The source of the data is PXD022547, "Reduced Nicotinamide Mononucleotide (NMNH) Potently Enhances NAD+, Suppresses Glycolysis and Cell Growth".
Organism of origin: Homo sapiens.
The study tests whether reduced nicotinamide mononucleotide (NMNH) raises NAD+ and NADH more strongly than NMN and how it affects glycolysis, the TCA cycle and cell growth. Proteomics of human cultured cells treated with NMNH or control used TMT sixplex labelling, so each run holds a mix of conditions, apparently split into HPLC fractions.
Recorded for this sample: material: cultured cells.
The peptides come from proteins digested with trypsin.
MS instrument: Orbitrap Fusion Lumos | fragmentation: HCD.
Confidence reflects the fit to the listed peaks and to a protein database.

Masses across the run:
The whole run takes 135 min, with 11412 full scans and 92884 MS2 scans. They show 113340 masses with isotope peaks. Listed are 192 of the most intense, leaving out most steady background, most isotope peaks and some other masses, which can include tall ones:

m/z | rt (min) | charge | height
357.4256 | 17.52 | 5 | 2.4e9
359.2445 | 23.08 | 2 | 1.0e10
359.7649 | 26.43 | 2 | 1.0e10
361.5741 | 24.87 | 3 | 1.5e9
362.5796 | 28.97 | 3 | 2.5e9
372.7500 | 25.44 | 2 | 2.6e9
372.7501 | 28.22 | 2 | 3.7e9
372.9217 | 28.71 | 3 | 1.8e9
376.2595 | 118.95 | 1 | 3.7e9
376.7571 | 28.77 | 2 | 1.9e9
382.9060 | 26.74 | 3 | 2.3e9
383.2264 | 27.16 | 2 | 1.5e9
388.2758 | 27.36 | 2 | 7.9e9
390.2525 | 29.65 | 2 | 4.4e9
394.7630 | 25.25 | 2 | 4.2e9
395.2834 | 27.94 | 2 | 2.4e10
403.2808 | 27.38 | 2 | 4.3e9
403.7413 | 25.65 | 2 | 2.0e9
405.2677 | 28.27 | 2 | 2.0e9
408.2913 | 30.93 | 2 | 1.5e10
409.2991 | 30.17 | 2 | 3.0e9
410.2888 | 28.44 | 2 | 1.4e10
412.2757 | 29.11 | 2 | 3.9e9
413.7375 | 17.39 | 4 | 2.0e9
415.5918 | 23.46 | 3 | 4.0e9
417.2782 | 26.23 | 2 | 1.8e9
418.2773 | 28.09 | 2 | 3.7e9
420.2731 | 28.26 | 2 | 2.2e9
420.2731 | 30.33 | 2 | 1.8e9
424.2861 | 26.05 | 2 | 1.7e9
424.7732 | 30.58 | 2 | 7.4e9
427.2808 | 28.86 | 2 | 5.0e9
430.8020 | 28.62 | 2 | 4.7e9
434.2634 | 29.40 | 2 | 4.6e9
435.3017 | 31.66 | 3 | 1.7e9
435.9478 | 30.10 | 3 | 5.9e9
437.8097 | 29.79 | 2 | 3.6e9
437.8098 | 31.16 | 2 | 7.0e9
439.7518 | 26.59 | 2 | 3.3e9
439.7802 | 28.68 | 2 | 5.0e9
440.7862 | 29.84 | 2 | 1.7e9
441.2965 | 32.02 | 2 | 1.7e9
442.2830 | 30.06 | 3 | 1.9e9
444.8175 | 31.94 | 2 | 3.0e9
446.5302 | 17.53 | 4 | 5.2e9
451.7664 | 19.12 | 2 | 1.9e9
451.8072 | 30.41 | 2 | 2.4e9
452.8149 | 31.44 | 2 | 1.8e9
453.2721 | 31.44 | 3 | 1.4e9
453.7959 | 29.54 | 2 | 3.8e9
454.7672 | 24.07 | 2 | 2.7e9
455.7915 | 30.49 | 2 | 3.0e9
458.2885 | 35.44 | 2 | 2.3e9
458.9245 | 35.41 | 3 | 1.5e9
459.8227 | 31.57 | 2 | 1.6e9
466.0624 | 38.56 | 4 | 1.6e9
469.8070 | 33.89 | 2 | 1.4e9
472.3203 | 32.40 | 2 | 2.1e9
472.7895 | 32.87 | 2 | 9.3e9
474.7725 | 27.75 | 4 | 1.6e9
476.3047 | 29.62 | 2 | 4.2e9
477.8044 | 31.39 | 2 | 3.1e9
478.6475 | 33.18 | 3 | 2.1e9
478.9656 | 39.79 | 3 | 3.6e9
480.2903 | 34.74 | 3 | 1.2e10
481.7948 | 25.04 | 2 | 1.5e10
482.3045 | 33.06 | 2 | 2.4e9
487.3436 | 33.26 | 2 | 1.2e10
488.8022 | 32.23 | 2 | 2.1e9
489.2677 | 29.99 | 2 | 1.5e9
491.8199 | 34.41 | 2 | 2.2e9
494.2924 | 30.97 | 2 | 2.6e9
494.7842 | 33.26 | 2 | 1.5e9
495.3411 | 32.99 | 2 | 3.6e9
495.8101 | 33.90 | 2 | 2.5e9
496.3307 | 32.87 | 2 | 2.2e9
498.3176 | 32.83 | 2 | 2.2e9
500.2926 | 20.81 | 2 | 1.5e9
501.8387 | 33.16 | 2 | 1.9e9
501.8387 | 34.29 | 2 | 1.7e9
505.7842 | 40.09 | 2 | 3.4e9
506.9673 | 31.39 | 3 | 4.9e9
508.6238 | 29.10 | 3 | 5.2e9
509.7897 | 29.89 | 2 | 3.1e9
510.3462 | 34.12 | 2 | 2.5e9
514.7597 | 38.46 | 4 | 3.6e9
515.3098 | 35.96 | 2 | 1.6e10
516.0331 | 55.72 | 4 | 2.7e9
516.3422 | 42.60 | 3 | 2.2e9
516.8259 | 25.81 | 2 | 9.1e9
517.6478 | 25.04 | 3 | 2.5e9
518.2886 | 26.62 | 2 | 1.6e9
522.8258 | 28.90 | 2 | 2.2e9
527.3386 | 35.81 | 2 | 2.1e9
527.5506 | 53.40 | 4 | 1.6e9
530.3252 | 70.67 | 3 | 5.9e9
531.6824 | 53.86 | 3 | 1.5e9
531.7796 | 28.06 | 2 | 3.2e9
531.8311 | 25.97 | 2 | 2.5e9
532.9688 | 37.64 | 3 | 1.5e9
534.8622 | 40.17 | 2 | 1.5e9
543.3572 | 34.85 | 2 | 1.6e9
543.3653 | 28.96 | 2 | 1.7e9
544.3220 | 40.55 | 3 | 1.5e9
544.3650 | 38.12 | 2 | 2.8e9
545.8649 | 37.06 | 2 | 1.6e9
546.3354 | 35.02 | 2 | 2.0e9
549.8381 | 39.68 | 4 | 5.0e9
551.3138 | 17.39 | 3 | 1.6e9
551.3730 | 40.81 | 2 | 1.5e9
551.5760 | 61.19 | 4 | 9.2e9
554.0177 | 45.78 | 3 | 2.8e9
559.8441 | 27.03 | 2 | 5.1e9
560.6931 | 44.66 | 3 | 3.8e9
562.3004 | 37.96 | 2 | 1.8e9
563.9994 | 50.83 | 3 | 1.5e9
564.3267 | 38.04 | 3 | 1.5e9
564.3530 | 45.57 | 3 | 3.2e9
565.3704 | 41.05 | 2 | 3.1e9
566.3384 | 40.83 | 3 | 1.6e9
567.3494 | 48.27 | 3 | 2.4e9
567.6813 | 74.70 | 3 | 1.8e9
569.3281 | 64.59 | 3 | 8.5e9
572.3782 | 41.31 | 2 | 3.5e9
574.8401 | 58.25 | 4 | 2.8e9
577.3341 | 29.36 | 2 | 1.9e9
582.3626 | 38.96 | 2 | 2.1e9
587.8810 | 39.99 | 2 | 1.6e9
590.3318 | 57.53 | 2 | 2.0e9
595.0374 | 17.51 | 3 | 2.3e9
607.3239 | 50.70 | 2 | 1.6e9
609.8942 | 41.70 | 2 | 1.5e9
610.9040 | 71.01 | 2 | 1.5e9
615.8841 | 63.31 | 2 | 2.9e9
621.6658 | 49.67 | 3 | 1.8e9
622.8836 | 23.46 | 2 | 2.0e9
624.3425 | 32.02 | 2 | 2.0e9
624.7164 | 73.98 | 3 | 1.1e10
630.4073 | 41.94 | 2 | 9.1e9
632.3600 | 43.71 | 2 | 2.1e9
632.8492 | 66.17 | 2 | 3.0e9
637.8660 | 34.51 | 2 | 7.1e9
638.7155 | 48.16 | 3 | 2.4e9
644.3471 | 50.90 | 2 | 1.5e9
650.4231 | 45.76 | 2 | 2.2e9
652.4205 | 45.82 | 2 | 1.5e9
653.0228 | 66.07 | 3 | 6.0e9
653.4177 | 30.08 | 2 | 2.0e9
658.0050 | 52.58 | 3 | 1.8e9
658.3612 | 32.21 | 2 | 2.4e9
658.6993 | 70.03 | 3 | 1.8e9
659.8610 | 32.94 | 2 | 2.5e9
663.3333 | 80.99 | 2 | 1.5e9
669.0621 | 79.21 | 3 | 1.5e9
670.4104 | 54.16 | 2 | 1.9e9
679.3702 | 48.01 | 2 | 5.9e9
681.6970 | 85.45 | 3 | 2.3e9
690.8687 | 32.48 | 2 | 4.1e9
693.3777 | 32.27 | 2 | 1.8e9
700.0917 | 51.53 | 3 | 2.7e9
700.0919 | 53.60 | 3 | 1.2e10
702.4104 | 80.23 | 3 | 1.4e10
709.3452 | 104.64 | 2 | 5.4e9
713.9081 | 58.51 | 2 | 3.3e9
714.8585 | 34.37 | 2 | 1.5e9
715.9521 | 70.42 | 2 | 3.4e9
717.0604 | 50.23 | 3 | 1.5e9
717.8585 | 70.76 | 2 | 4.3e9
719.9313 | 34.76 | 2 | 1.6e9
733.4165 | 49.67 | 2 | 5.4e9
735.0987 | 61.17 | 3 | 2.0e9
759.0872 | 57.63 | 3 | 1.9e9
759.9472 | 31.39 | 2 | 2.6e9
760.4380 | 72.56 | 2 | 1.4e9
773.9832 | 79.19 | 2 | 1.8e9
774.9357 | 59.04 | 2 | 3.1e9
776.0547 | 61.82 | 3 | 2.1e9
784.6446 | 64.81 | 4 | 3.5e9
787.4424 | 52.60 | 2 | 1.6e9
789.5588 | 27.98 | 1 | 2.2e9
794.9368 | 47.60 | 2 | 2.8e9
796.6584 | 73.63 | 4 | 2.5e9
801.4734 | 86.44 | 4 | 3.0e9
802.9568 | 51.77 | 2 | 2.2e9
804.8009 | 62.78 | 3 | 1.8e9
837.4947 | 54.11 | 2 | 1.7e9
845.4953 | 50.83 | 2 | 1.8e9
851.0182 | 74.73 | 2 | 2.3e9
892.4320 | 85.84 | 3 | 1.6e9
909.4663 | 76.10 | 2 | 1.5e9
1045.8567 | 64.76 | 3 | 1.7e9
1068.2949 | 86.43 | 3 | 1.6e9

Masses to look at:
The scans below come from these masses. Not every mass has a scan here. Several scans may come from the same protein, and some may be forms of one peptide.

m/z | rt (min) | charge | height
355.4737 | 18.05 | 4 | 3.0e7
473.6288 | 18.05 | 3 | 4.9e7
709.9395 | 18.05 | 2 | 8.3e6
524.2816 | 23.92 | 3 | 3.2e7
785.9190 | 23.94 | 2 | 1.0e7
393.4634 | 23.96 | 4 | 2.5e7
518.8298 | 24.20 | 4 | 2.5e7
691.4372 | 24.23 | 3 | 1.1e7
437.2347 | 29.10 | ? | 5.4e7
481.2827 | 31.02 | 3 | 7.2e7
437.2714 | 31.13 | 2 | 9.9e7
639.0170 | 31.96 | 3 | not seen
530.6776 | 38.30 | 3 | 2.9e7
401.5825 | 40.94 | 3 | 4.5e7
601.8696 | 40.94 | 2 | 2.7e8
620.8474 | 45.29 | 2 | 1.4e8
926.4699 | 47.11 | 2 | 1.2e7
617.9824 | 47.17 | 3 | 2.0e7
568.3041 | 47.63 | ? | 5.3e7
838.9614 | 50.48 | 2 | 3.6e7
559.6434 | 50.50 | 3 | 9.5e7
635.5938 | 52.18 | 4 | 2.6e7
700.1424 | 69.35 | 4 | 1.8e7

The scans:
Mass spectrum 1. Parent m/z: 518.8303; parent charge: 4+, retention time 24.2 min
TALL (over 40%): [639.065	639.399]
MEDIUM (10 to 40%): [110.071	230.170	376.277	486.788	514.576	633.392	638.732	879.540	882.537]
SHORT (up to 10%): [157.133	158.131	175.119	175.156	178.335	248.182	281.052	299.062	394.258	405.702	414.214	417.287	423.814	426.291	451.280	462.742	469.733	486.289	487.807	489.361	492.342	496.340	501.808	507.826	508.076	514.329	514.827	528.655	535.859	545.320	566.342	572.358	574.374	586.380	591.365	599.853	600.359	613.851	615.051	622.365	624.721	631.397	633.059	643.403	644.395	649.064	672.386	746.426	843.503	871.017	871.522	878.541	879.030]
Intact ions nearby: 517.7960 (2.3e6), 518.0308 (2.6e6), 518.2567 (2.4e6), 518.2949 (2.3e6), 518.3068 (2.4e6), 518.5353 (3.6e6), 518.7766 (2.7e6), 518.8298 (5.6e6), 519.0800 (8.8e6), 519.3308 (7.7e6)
What it could be:
1. [TMT6plex]-AK[TMT6plex]ENTSHK[TMT6plex]IK[TMT6plex] | almost certain
Peaks accounted for: 230.170 cleaved tag, 376.277 y1, 514.576 parent-17^4+, 110.071 immonium H, 489.361 y2, 514.827 parent-17^4+ M+1, 528.655 b8^3+, 514.329 parent-18^4+, 492.342 y4^2+, 545.320 b6^2+, 586.380 y6^2+, 394.258 b3^2+, 423.814 y3^2+, 566.342 b9^3+, 501.808 b5^2+, 643.403 y7^2+, 613.851 b7^2+, 451.280 b4^2+, 535.859 y5^2+, 591.365 y9^3+

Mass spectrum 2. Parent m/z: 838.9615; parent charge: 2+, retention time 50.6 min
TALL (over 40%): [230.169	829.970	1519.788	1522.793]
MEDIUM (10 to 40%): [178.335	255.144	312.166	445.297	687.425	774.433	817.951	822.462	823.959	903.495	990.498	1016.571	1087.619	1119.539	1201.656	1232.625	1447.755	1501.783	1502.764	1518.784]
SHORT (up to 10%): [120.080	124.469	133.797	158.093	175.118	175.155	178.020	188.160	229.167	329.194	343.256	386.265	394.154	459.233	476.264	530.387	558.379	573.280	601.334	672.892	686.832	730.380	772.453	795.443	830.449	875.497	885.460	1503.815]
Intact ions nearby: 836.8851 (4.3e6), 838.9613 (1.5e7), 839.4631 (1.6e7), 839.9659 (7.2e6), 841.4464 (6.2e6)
What it could be:
1. SK[TMT6plex]LESELANFGPR | almost certain
Peaks accounted for: 230.169 cleaved tag, 903.495 b6, 774.433 y7, 990.498 y9, 1232.625 y11, 687.425 b4, 1201.656 b9, 445.297 b2, 312.166 y3-17, 1087.619 b8, 255.144 y2-17, 1119.539 y10, 1016.571 b7, 329.194 y3, 175.118 y1, 875.497 a6, 795.443 y12^2+, 459.233 y4-17, 573.280 y5-17, 476.264 y4, 601.334 b9^2+, 558.379 b3, 830.449 parent-17^2+, 885.460 y8-18, 158.093 y1-17, 530.387 a3, 120.080 immonium F

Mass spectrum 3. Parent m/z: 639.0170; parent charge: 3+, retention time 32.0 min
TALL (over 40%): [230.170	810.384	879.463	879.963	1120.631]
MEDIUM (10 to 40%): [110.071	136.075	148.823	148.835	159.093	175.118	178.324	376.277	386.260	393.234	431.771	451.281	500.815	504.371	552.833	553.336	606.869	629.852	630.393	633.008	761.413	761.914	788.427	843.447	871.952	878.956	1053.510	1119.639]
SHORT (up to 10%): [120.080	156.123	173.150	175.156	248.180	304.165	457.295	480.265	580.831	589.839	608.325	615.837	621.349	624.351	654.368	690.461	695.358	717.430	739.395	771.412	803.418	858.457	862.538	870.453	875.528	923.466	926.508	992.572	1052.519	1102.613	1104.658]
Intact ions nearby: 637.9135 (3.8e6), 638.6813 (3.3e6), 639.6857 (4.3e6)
What it could be:
1. [TMT6plex]-YSQSDLEQTK[TMT6plex]TR via the M+1 peak | almost certain
Peaks accounted for: 230.170 cleaved tag, 810.384 b5, 175.118 y1, 553.336 y7^2+ M+1, 552.833 y7^2+, 431.771 y5^2+, 393.234 b1, 761.914 y11^2+ M+1, 136.075 immonium Y, 761.413 y11^2+, 633.008 parent-17^3+, 870.453 b11^2+, 923.466 b6, 1104.658 y7, 1052.519 b7, 608.325 b3, 862.538 y5, 480.265 b2, 695.358 b4

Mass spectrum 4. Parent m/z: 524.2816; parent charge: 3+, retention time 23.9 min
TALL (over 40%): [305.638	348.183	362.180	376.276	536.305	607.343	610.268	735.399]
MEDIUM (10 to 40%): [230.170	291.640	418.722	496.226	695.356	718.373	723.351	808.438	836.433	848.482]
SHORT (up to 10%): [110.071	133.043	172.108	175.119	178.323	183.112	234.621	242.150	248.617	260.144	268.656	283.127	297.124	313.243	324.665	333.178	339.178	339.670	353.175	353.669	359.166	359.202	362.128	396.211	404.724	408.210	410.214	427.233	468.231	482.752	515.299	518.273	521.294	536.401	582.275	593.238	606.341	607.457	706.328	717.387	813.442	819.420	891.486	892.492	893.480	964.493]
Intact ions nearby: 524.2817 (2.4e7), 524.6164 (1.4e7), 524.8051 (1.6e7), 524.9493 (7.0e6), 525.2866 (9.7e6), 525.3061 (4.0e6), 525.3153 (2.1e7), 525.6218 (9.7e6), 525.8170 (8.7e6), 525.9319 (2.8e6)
What it could be:
1. SDRHNLLQAC[Carbamidomethyl]K[TMT6plex] | almost certain
Peaks accounted for: 305.638 b5^2+, 607.343 y3, 362.180 b6^2+, 536.305 y2, 610.268 b5, 376.276 y1, 735.399 y4, 718.373 y4-17, 723.351 b6, 496.226 b4, 695.356 a6, 836.433 b7, 230.170 cleaved tag, 808.438 a7, 418.722 b7^2+, 848.482 y5, 268.656 y2^2+, 359.166 b3, 717.387 y4-18, 353.669 b6-17^2+, 482.752 b8^2+, 110.071 immonium H, 248.617 b4^2+, 133.043 immonium C(cam), 242.150 int LQ, 582.275 a5, 593.238 b5-17, 964.493 b8, 706.328 b6-17, 408.210 int RHN, 353.175 b6-18^2+, 260.144 y2-17^2+, 297.124 b5-17^2+, 521.294 int RHNL, 518.273 b9^2+, 468.231 a4

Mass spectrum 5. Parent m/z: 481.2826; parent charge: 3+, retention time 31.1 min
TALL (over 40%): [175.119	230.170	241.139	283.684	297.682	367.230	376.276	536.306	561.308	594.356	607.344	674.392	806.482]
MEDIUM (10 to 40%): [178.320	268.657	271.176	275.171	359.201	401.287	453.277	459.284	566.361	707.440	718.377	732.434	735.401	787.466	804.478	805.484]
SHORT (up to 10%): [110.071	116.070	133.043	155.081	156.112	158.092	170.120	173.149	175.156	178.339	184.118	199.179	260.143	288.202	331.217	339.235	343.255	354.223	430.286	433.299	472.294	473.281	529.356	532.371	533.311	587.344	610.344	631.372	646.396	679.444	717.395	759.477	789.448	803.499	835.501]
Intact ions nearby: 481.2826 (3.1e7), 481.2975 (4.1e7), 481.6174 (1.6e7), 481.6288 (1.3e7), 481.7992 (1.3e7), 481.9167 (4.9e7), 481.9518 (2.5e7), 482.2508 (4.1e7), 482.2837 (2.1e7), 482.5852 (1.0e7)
Against scan 4, this peptide measures about 129.00 Da lighter. The peaks in common include scan 4's y1, y2, y2^2+, y3 and y4. Shifted by that mass, divided by the ion's charge: scan 4's b4 to 367.230 (b1 here), b4^2+ to 184.118 (b1^2+ here), b5^2+ to 241.139 (b2^2+ here), b6 to 594.356 (b3 here), b6^2+ to 297.682 (b3^2+ here).
What it could be:
1. [TMT6plex]-HNLLQAC[Carbamidomethyl]K[TMT6plex] | almost certain
Peaks accounted for: 241.139 b2^2+, 230.170 cleaved tag, 594.356 b3, 607.344 y3, 367.230 b1, 376.276 y1, 536.306 y2, 297.682 b3^2+, 735.401 y4, 718.377 y4-17, 707.440 b4, 566.361 a3, 268.657 y2^2+, 453.277 a2, 110.071 immonium H, 717.395 y4-18, 679.444 a4, 835.501 b5, 339.235 a1, 354.223 b4^2+, 260.143 y2-17^2+, 133.043 immonium C(cam), 184.118 b1^2+

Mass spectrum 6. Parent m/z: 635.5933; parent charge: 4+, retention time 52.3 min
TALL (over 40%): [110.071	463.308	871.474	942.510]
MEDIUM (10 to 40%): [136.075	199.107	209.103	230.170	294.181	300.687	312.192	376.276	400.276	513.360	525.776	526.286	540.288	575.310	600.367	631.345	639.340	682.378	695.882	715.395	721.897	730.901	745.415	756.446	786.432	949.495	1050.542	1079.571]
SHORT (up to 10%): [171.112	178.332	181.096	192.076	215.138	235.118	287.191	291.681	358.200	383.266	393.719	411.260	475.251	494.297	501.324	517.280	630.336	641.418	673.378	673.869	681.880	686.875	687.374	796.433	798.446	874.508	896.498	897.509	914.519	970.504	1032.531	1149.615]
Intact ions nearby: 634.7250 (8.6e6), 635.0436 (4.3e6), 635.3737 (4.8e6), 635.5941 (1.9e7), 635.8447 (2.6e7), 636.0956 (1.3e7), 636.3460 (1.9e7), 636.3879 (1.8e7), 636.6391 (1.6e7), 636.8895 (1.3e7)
What it could be:
1. [TMT6plex]-GLLQDDAHPTLVTYADHSK[TMT6plex] | almost certain
Peaks accounted for: 110.071 immonium H, 871.474 b6, 942.510 b7, 463.308 y2, 730.901 y11^2+, 600.367 y3, 376.276 y1, 1050.542 y7, 715.395 y4, 786.432 y5, 513.360 b3, 230.170 cleaved tag, 300.687 y3^2+, 540.288 b8^2+, 756.446 b5, 136.075 immonium Y, 294.181 int PTL-18, 1079.571 b8, 400.276 b2, 949.495 y6, 745.415 b12^2+, 312.192 int PTL, 682.378 y10^2+, 525.776 y7^2+, 695.882 b11^2+, 639.340 b10^2+, 209.103 int AH, 575.310 y8^2+, 199.107 int PT, 721.897 y11-18^2+, 291.681 y3-18^2+, 687.374 b11-17^2+, 641.418 b4, 914.519 a7, 970.504 b16^2+, 686.875 b11-18^2+, 181.096 int PT-18, 630.336 b10-18^2+, 411.260 int PTLV, 171.112 int PT-28, 475.251 y6^2+, 358.200 y4^2+, 1149.615 y8, 235.118 int HP, 215.138 int TL, 673.869 y10-17^2+, 393.719 y5^2+, 287.191 b1, 1032.531 y7-18

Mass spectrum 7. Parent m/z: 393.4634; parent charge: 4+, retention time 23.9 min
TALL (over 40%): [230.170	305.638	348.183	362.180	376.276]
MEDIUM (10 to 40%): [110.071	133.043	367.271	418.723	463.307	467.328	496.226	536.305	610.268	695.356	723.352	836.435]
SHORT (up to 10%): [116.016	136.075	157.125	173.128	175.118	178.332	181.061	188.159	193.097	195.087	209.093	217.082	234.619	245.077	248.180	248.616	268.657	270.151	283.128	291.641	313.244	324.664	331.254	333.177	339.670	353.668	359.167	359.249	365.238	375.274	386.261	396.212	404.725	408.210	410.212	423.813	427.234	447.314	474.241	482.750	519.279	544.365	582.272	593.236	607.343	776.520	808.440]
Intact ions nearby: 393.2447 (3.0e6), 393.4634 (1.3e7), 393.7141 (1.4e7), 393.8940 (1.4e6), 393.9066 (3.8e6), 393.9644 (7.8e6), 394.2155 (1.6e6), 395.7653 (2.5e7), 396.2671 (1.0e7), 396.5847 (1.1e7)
Same neutral mass as scan 4, in a different charge state and at about the same time. The peaks in common include scan 4's b6^2+, b7, b7^2+, b8^2+, y1, y2, y2^2+ and y3.
What it could be:
1. SDRHNLLQAC[Carbamidomethyl]K[TMT6plex] | almost certain
Peaks accounted for: 376.276 y1, 305.638 b5^2+, 230.170 cleaved tag, 362.180 b6^2+, 610.268 b5, 536.305 y2, 723.352 b6, 496.226 b4, 836.435 b7, 695.356 a6, 110.071 immonium H, 133.043 immonium C(cam), 418.723 b7^2+, 808.440 a7, 519.279 y2-17, 359.167 b3, 248.616 b4^2+, 482.750 b8^2+, 268.657 y2^2+, 607.343 y3, 353.668 b6-17^2+, 359.249 y1-17, 410.212 b7-17^2+, 474.241 b8-17^2+, 408.210 int RHN, 582.272 a5, 593.236 b5-17

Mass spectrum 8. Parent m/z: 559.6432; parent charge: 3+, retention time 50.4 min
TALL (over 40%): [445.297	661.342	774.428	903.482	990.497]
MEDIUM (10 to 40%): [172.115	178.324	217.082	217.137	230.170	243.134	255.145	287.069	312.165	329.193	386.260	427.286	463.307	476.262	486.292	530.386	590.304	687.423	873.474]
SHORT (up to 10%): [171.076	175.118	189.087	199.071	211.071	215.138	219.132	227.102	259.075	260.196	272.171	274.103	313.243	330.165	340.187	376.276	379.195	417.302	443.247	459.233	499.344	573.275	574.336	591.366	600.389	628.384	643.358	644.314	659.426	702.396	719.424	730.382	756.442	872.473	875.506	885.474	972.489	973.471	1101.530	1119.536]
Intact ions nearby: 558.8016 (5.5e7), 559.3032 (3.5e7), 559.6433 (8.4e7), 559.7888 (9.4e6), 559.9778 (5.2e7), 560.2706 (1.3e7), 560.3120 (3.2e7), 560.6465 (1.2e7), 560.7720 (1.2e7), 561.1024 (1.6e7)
The same neutral mass as scan 2, in a different charge state and at about the same time. The peaks in common include scan 2's b2, b4, y1, y3, y4, y7, y9 and y10.
What it could be:
1. SK[TMT6plex]LESELANFGPR | almost certain
Peaks accounted for: 445.297 b2, 661.342 y6, 990.497 y9, 774.428 y7, 590.304 y5, 687.423 b4, 230.170 cleaved tag, 329.193 y3, 476.262 y4, 217.082 int ES, 312.165 y3-17, 243.134 int LE, 255.145 y2-17, 530.386 a3, 427.286 b2-18, 215.138 int LE-28, 199.071 int ES-18, 1119.536 y10, 272.171 y2, 189.087 int ES-28, 659.426 a4, 573.275 y5-17, 459.233 y4-17, 417.302 a2, 330.165 int LES, 756.442 b5-18, 644.314 y6-17, 1101.530 y10-18, 972.489 y9-18, 175.118 y1, 443.247 b6-18^2+, 973.471 y9-17, 600.389 int K[TMT6plex]LE

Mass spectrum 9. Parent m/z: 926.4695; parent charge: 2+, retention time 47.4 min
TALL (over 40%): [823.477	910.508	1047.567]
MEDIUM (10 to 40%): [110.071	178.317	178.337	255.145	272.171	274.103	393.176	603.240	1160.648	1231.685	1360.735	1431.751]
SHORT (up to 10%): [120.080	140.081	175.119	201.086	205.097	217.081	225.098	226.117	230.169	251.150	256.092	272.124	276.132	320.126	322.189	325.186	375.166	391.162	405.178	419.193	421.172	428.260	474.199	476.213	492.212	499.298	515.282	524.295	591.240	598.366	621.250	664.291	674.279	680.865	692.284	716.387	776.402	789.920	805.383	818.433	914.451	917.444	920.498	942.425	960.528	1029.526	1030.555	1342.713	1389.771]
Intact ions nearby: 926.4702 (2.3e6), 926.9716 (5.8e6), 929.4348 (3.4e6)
What it could be:
1. TDGFAEAIHSPQVAGVPR | almost certain
Peaks accounted for: 1047.567 y10, 910.508 y9, 823.477 y8, 1160.648 y11, 1231.685 y12, 274.103 b3, 272.171 y2, 1360.735 y13, 393.176 a4, 110.071 immonium H, 255.145 y2-17, 1431.751 y14, 603.240 b6-18, 499.298 y5, 674.279 b7-18, 225.098 int HS, 692.284 b7, 515.282 y10-18^2+, 942.425 b9, 217.081 b2, 120.080 immonium F, 272.124 int AEA, 598.366 y6, 175.119 y1, 818.433 y16^2+, 428.260 y4, 201.086 int AE, 474.199 b5-18, 421.172 b4, 716.387 y14^2+, 621.250 b6, 325.186 int PQV, 256.092 b3-18, 419.193 int FAEA, 492.212 b5, 405.178 int GFAE, 276.132 int GFA, 664.291 a7, 1342.713 y13-18, 789.920 y15^2+, 680.865 y13^2+, 322.189 int AIH, 251.150 int IH, 226.117 int PQ, 391.162 int DGFA, 205.097 int GF

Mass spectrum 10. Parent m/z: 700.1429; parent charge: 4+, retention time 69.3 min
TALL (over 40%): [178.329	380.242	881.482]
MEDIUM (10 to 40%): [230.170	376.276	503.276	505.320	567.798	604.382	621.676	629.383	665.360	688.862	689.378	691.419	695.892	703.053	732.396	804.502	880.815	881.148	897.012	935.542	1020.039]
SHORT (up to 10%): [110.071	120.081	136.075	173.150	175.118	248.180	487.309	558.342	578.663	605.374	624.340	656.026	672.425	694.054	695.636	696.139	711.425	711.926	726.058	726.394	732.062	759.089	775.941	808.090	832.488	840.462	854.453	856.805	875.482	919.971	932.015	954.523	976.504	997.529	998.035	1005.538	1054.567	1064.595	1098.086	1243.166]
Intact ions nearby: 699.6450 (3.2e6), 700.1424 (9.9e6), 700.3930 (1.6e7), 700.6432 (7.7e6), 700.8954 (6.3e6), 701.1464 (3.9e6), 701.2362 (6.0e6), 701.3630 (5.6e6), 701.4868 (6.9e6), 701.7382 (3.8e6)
What it could be:
1. [TMT6plex]-K[TMT6plex]GDMDELEK[TMT6plex]EMLSVEK[TMT6plex] | almost certain
Peaks accounted for: 380.242 b3^2+, 230.170 cleaved tag, 503.276 b5^2+, 691.419 y4, 621.676 b10^3+, 376.276 y1, 505.320 y2, 665.360 b11^3+, 1020.039 y13^2+, 935.542 y6, 804.502 y5, 604.382 y3, 732.396 b13^3+ M+1, 703.053 b12^3+, 897.012 y11^2+, 695.892 parent-17^4+, 688.862 b8^2+, 567.798 b6^2+, 1064.595 y7, 578.663 b9^3+, 1005.538 b5, 711.926 y8^2+ M+1, 932.015 b10^2+, 832.488 y10^2+, 732.062 b13^3+, 998.035 b11^2+ M+1, 624.340 b7^2+, 775.941 y9^2+, 711.425 y8^2+, 487.309 y2-18, 696.139 parent-17^4+ M+1, 997.529 b11^2+, 808.090 b15^3+, 695.636 parent-18^4+, 954.523 y12^2+

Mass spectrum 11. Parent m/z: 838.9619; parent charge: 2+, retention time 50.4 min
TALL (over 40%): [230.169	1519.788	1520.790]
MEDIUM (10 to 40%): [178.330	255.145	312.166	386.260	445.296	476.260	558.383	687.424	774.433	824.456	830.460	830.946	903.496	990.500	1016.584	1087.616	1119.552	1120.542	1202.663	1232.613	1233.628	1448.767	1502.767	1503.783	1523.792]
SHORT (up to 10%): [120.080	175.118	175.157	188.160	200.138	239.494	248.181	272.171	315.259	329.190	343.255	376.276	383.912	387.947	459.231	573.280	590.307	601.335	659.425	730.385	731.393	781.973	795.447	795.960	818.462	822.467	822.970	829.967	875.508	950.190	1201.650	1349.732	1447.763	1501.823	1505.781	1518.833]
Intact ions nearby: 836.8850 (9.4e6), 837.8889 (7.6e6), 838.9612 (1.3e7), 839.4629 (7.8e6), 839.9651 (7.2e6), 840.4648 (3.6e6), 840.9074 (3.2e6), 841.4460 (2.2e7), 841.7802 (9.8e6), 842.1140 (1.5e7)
The same precursor as scan 2 and at about the same time. Shared peaks include scan 2's y1, y3, y4, y7, y9, y10, y11 and y12^2+.
What it could be:
1. SK[TMT6plex]LESELANFGPR | almost certain
Peaks accounted for: 230.169 cleaved tag, 830.460 parent-17^2+, 255.145 y2-17, 903.496 b6, 312.166 y3-17, 990.500 y9, 445.296 b2, 774.433 y7, 687.424 b4, 1232.613 y11, 558.383 b3, 1016.584 b7, 476.260 y4, 1087.616 b8, 1119.552 y10, 1201.650 b9, 272.171 y2, 829.967 parent-18^2+, 175.118 y1, 329.190 y3, 659.425 a4, 120.080 immonium F, 573.280 y5-17, 590.307 y5, 875.508 a6, 795.447 y12^2+, 459.231 y4-17, 601.335 b9^2+

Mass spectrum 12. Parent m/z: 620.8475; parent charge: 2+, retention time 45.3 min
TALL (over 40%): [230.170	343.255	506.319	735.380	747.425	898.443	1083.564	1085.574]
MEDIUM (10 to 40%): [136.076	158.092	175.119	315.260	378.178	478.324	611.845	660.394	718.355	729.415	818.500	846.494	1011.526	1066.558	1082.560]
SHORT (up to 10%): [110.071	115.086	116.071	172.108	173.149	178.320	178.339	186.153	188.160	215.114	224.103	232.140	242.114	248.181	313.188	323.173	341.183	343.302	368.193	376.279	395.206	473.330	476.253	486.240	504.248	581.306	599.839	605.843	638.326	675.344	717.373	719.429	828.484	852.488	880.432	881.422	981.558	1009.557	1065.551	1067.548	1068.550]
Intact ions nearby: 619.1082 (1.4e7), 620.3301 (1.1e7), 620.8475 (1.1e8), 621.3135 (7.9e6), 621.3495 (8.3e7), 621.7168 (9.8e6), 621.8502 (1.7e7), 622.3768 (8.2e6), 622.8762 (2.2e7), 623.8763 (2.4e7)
What it could be:
1. [TMT6plex]-LYPGSVYGR | almost certain
Peaks accounted for: 735.380 y7, 230.170 cleaved tag, 343.255 b1, 898.443 y8, 506.319 b2, 747.425 b5, 315.260 a1, 846.494 b6, 175.119 y1, 136.076 immonium Y, 378.178 y3-17, 478.324 a2, 729.415 b5-18, 660.394 b4, 158.092 y1-17, 611.845 parent-18^2+, 818.500 a6, 718.355 y7-17, 638.326 y6, 1009.557 b7, 215.114 y2-17, 719.429 a5, 504.248 int PGSVY, 881.422 y8-17, 395.206 y3, 341.183 int PGSV, 880.432 y8-18, 828.484 b6-18, 232.140 y2, 242.114 int PGS, 717.373 y7-18, 581.306 y5, 224.103 int PGS-18, 368.193 y7^2+, 981.558 a7

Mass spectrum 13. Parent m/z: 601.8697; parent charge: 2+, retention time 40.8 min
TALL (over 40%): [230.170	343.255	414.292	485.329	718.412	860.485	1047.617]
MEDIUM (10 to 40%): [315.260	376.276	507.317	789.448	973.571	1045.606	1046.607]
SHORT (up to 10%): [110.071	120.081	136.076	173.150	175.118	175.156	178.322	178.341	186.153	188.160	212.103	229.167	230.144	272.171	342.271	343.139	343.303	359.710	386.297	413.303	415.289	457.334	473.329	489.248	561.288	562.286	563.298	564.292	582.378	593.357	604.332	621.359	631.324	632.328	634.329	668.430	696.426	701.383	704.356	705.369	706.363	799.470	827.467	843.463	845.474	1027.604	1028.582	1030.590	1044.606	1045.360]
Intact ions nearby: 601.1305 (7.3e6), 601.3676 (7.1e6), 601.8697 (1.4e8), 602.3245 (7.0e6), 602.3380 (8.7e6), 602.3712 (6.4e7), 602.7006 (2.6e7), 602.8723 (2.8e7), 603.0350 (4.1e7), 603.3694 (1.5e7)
What it could be:
1. [TMT6plex]-IAAPNMK[TMT6plex] | almost certain
Peaks accounted for: 718.412 y4, 230.170 cleaved tag, 860.485 y6, 414.292 b2, 485.329 b3, 343.255 b1, 789.448 y5, 315.260 a1, 376.276 y1, 507.317 y2, 457.334 a3, 621.359 y3, 696.426 b5, 386.297 a2, 593.357 parent-17^2+, 827.467 b6, 212.103 int PN, 799.470 a6, 604.332 y3-17, 359.710 y4^2+, 701.383 y4-17, 843.463 y6-17, 668.430 a5, 582.378 b4

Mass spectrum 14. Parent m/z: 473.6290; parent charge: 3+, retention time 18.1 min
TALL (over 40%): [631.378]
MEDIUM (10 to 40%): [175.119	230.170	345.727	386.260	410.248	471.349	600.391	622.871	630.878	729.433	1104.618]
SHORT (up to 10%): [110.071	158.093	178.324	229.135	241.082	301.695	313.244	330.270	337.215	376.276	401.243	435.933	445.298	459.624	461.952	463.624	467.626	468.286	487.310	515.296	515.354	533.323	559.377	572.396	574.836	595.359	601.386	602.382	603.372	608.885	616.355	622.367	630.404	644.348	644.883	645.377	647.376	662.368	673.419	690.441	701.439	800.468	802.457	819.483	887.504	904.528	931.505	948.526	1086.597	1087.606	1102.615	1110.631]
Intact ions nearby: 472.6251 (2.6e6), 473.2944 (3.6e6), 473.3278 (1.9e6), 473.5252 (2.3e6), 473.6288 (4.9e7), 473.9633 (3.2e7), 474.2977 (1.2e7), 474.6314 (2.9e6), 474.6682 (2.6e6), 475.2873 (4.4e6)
What it could be:
1. LK[TMT6plex]EEASK[TMT6plex]R | almost certain
Peaks accounted for: 345.727 y4^2+, 230.170 cleaved tag, 410.248 y5^2+, 600.391 b3, 471.349 b2, 175.119 y1, 729.433 b4, 467.626 parent-18^3+, 602.382 y3-17, 673.419 y4-17, 645.377 int EASK[TMT6plex], 701.439 a4, 644.883 y7-17^2+, 572.396 a3, 948.526 y6, 401.243 y5-18^2+, 931.505 y6-17, 337.215 y4-17^2+, 800.468 b5, 515.354 y2-17, 802.457 y5-17, 435.933 y7^3+, 158.093 y1-17, 301.695 y3-17^2+, 690.441 y4, 819.483 y5, 887.504 b6

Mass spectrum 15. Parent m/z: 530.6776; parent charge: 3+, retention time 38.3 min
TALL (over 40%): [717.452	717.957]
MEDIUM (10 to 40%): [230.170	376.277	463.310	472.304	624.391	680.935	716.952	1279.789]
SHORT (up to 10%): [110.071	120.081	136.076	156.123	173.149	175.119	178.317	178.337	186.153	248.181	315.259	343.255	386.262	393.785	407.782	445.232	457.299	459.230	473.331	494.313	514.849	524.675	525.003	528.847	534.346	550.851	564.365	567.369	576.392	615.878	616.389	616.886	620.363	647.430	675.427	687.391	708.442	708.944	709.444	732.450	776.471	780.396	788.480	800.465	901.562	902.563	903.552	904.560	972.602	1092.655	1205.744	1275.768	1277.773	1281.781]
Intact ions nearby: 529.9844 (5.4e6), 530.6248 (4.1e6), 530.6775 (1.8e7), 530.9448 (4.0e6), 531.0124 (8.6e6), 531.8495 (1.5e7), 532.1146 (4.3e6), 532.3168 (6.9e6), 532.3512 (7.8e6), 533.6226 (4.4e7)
What it could be:
1. [TMT6plex]-LNK[TMT6plex]ELASK[TMT6plex] | almost certain
Peaks accounted for: 230.170 cleaved tag, 472.304 b4^2+, 376.277 y1, 624.391 y7^2+, 463.310 y2, 528.847 b5^2+, 534.346 y3, 457.299 b2, 564.365 b6^2+, 647.430 y4, 343.255 b1, 525.003 parent-17^3+, 776.471 y5, 407.782 b3^2+, 524.675 parent-18^3+, 315.259 a1, 567.369 y6^2+, 615.878 y7-17^2+

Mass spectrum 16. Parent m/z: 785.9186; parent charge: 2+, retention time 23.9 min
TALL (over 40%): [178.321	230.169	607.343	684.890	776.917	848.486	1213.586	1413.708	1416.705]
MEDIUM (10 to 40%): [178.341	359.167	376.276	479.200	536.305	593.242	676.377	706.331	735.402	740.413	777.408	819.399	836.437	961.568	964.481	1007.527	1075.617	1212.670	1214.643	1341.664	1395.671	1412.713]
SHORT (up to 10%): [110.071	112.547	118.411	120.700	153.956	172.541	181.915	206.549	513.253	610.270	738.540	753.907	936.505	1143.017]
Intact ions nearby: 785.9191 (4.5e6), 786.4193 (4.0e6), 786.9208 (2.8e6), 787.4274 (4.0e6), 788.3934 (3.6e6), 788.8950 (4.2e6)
Same neutral mass as scan 4, at another charge and at about the same time. Shared peaks include scan 4's b3, b5, b7, y1, y2, y3, y4 and y5.
What it could be:
1. SDRHNLLQAC[Carbamidomethyl]K[TMT6plex] | almost certain
Peaks accounted for: 684.890 y9^2+, 230.169 cleaved tag, 607.343 y3, 848.486 y5, 776.917 parent-18^2+, 735.402 y4, 777.408 parent-17^2+, 1212.670 y8, 593.242 b5-17, 536.305 y2, 359.167 b3, 376.276 y1, 676.377 y9-17^2+, 961.568 y6, 1075.617 y7, 706.331 b6-17, 479.200 b4-17, 836.437 b7, 110.071 immonium H, 610.270 b5

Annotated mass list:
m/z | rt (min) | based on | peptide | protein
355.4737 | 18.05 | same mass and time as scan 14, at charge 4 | LK[TMT6plex]EEASK[TMT6plex]R | SMC1A
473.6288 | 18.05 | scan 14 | LK[TMT6plex]EEASK[TMT6plex]R | SMC1A
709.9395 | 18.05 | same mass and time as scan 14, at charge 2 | LK[TMT6plex]EEASK[TMT6plex]R | SMC1A
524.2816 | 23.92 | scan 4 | SDRHNLLQAC[Carbamidomethyl]K[TMT6plex] | SMC1A
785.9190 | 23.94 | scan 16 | SDRHNLLQAC[Carbamidomethyl]K[TMT6plex] | SMC1A
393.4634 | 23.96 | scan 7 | SDRHNLLQAC[Carbamidomethyl]K[TMT6plex] | SMC1A
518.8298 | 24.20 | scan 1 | [TMT6plex]-AK[TMT6plex]ENTSHK[TMT6plex]IK[TMT6plex] | SMC1A
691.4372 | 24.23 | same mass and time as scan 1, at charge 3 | [TMT6plex]-AK[TMT6plex]ENTSHK[TMT6plex]IK[TMT6plex] | SMC1A
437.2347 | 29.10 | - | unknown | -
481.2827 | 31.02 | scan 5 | [TMT6plex]-HNLLQAC[Carbamidomethyl]K[TMT6plex] | SMC1A
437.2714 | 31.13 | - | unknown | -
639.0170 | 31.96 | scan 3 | [TMT6plex]-YSQSDLEQTK[TMT6plex]TR via the M+1 peak | SMC1A
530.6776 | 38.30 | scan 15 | [TMT6plex]-LNK[TMT6plex]ELASK[TMT6plex] | SMC1A
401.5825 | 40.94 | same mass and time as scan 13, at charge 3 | [TMT6plex]-IAAPNMK[TMT6plex] | SMC1A
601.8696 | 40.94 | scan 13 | [TMT6plex]-IAAPNMK[TMT6plex] | SMC1A
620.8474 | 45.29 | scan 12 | [TMT6plex]-LYPGSVYGR | SMC1A
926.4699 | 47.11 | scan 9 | TDGFAEAIHSPQVAGVPR | TPR
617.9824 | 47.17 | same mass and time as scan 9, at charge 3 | TDGFAEAIHSPQVAGVPR | TPR
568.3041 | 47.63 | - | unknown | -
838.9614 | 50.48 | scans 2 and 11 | SK[TMT6plex]LESELANFGPR | SMC1A
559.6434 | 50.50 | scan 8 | SK[TMT6plex]LESELANFGPR | SMC1A
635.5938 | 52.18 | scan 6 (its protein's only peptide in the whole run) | [TMT6plex]-GLLQDDAHPTLVTYADHSK[TMT6plex] | METTL3 (rests on one peptide)
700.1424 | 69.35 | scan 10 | [TMT6plex]-K[TMT6plex]GDMDELEK[TMT6plex]EMLSVEK[TMT6plex] | SMC1A

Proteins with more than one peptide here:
- Scans 1, 2, 3, 4, 5, 7, 8, 10, 11, 12, 13, 14, 15 and 16: 10 peptides of Structural maintenance of chromosomes protein 1A (SMC1A, Q14683). These scans cover residues 238-245, 301-310, 330-345, 378-385, 510-518, 714-725, 735-747, 924-934 and 1020-1026 of its 1233 residues.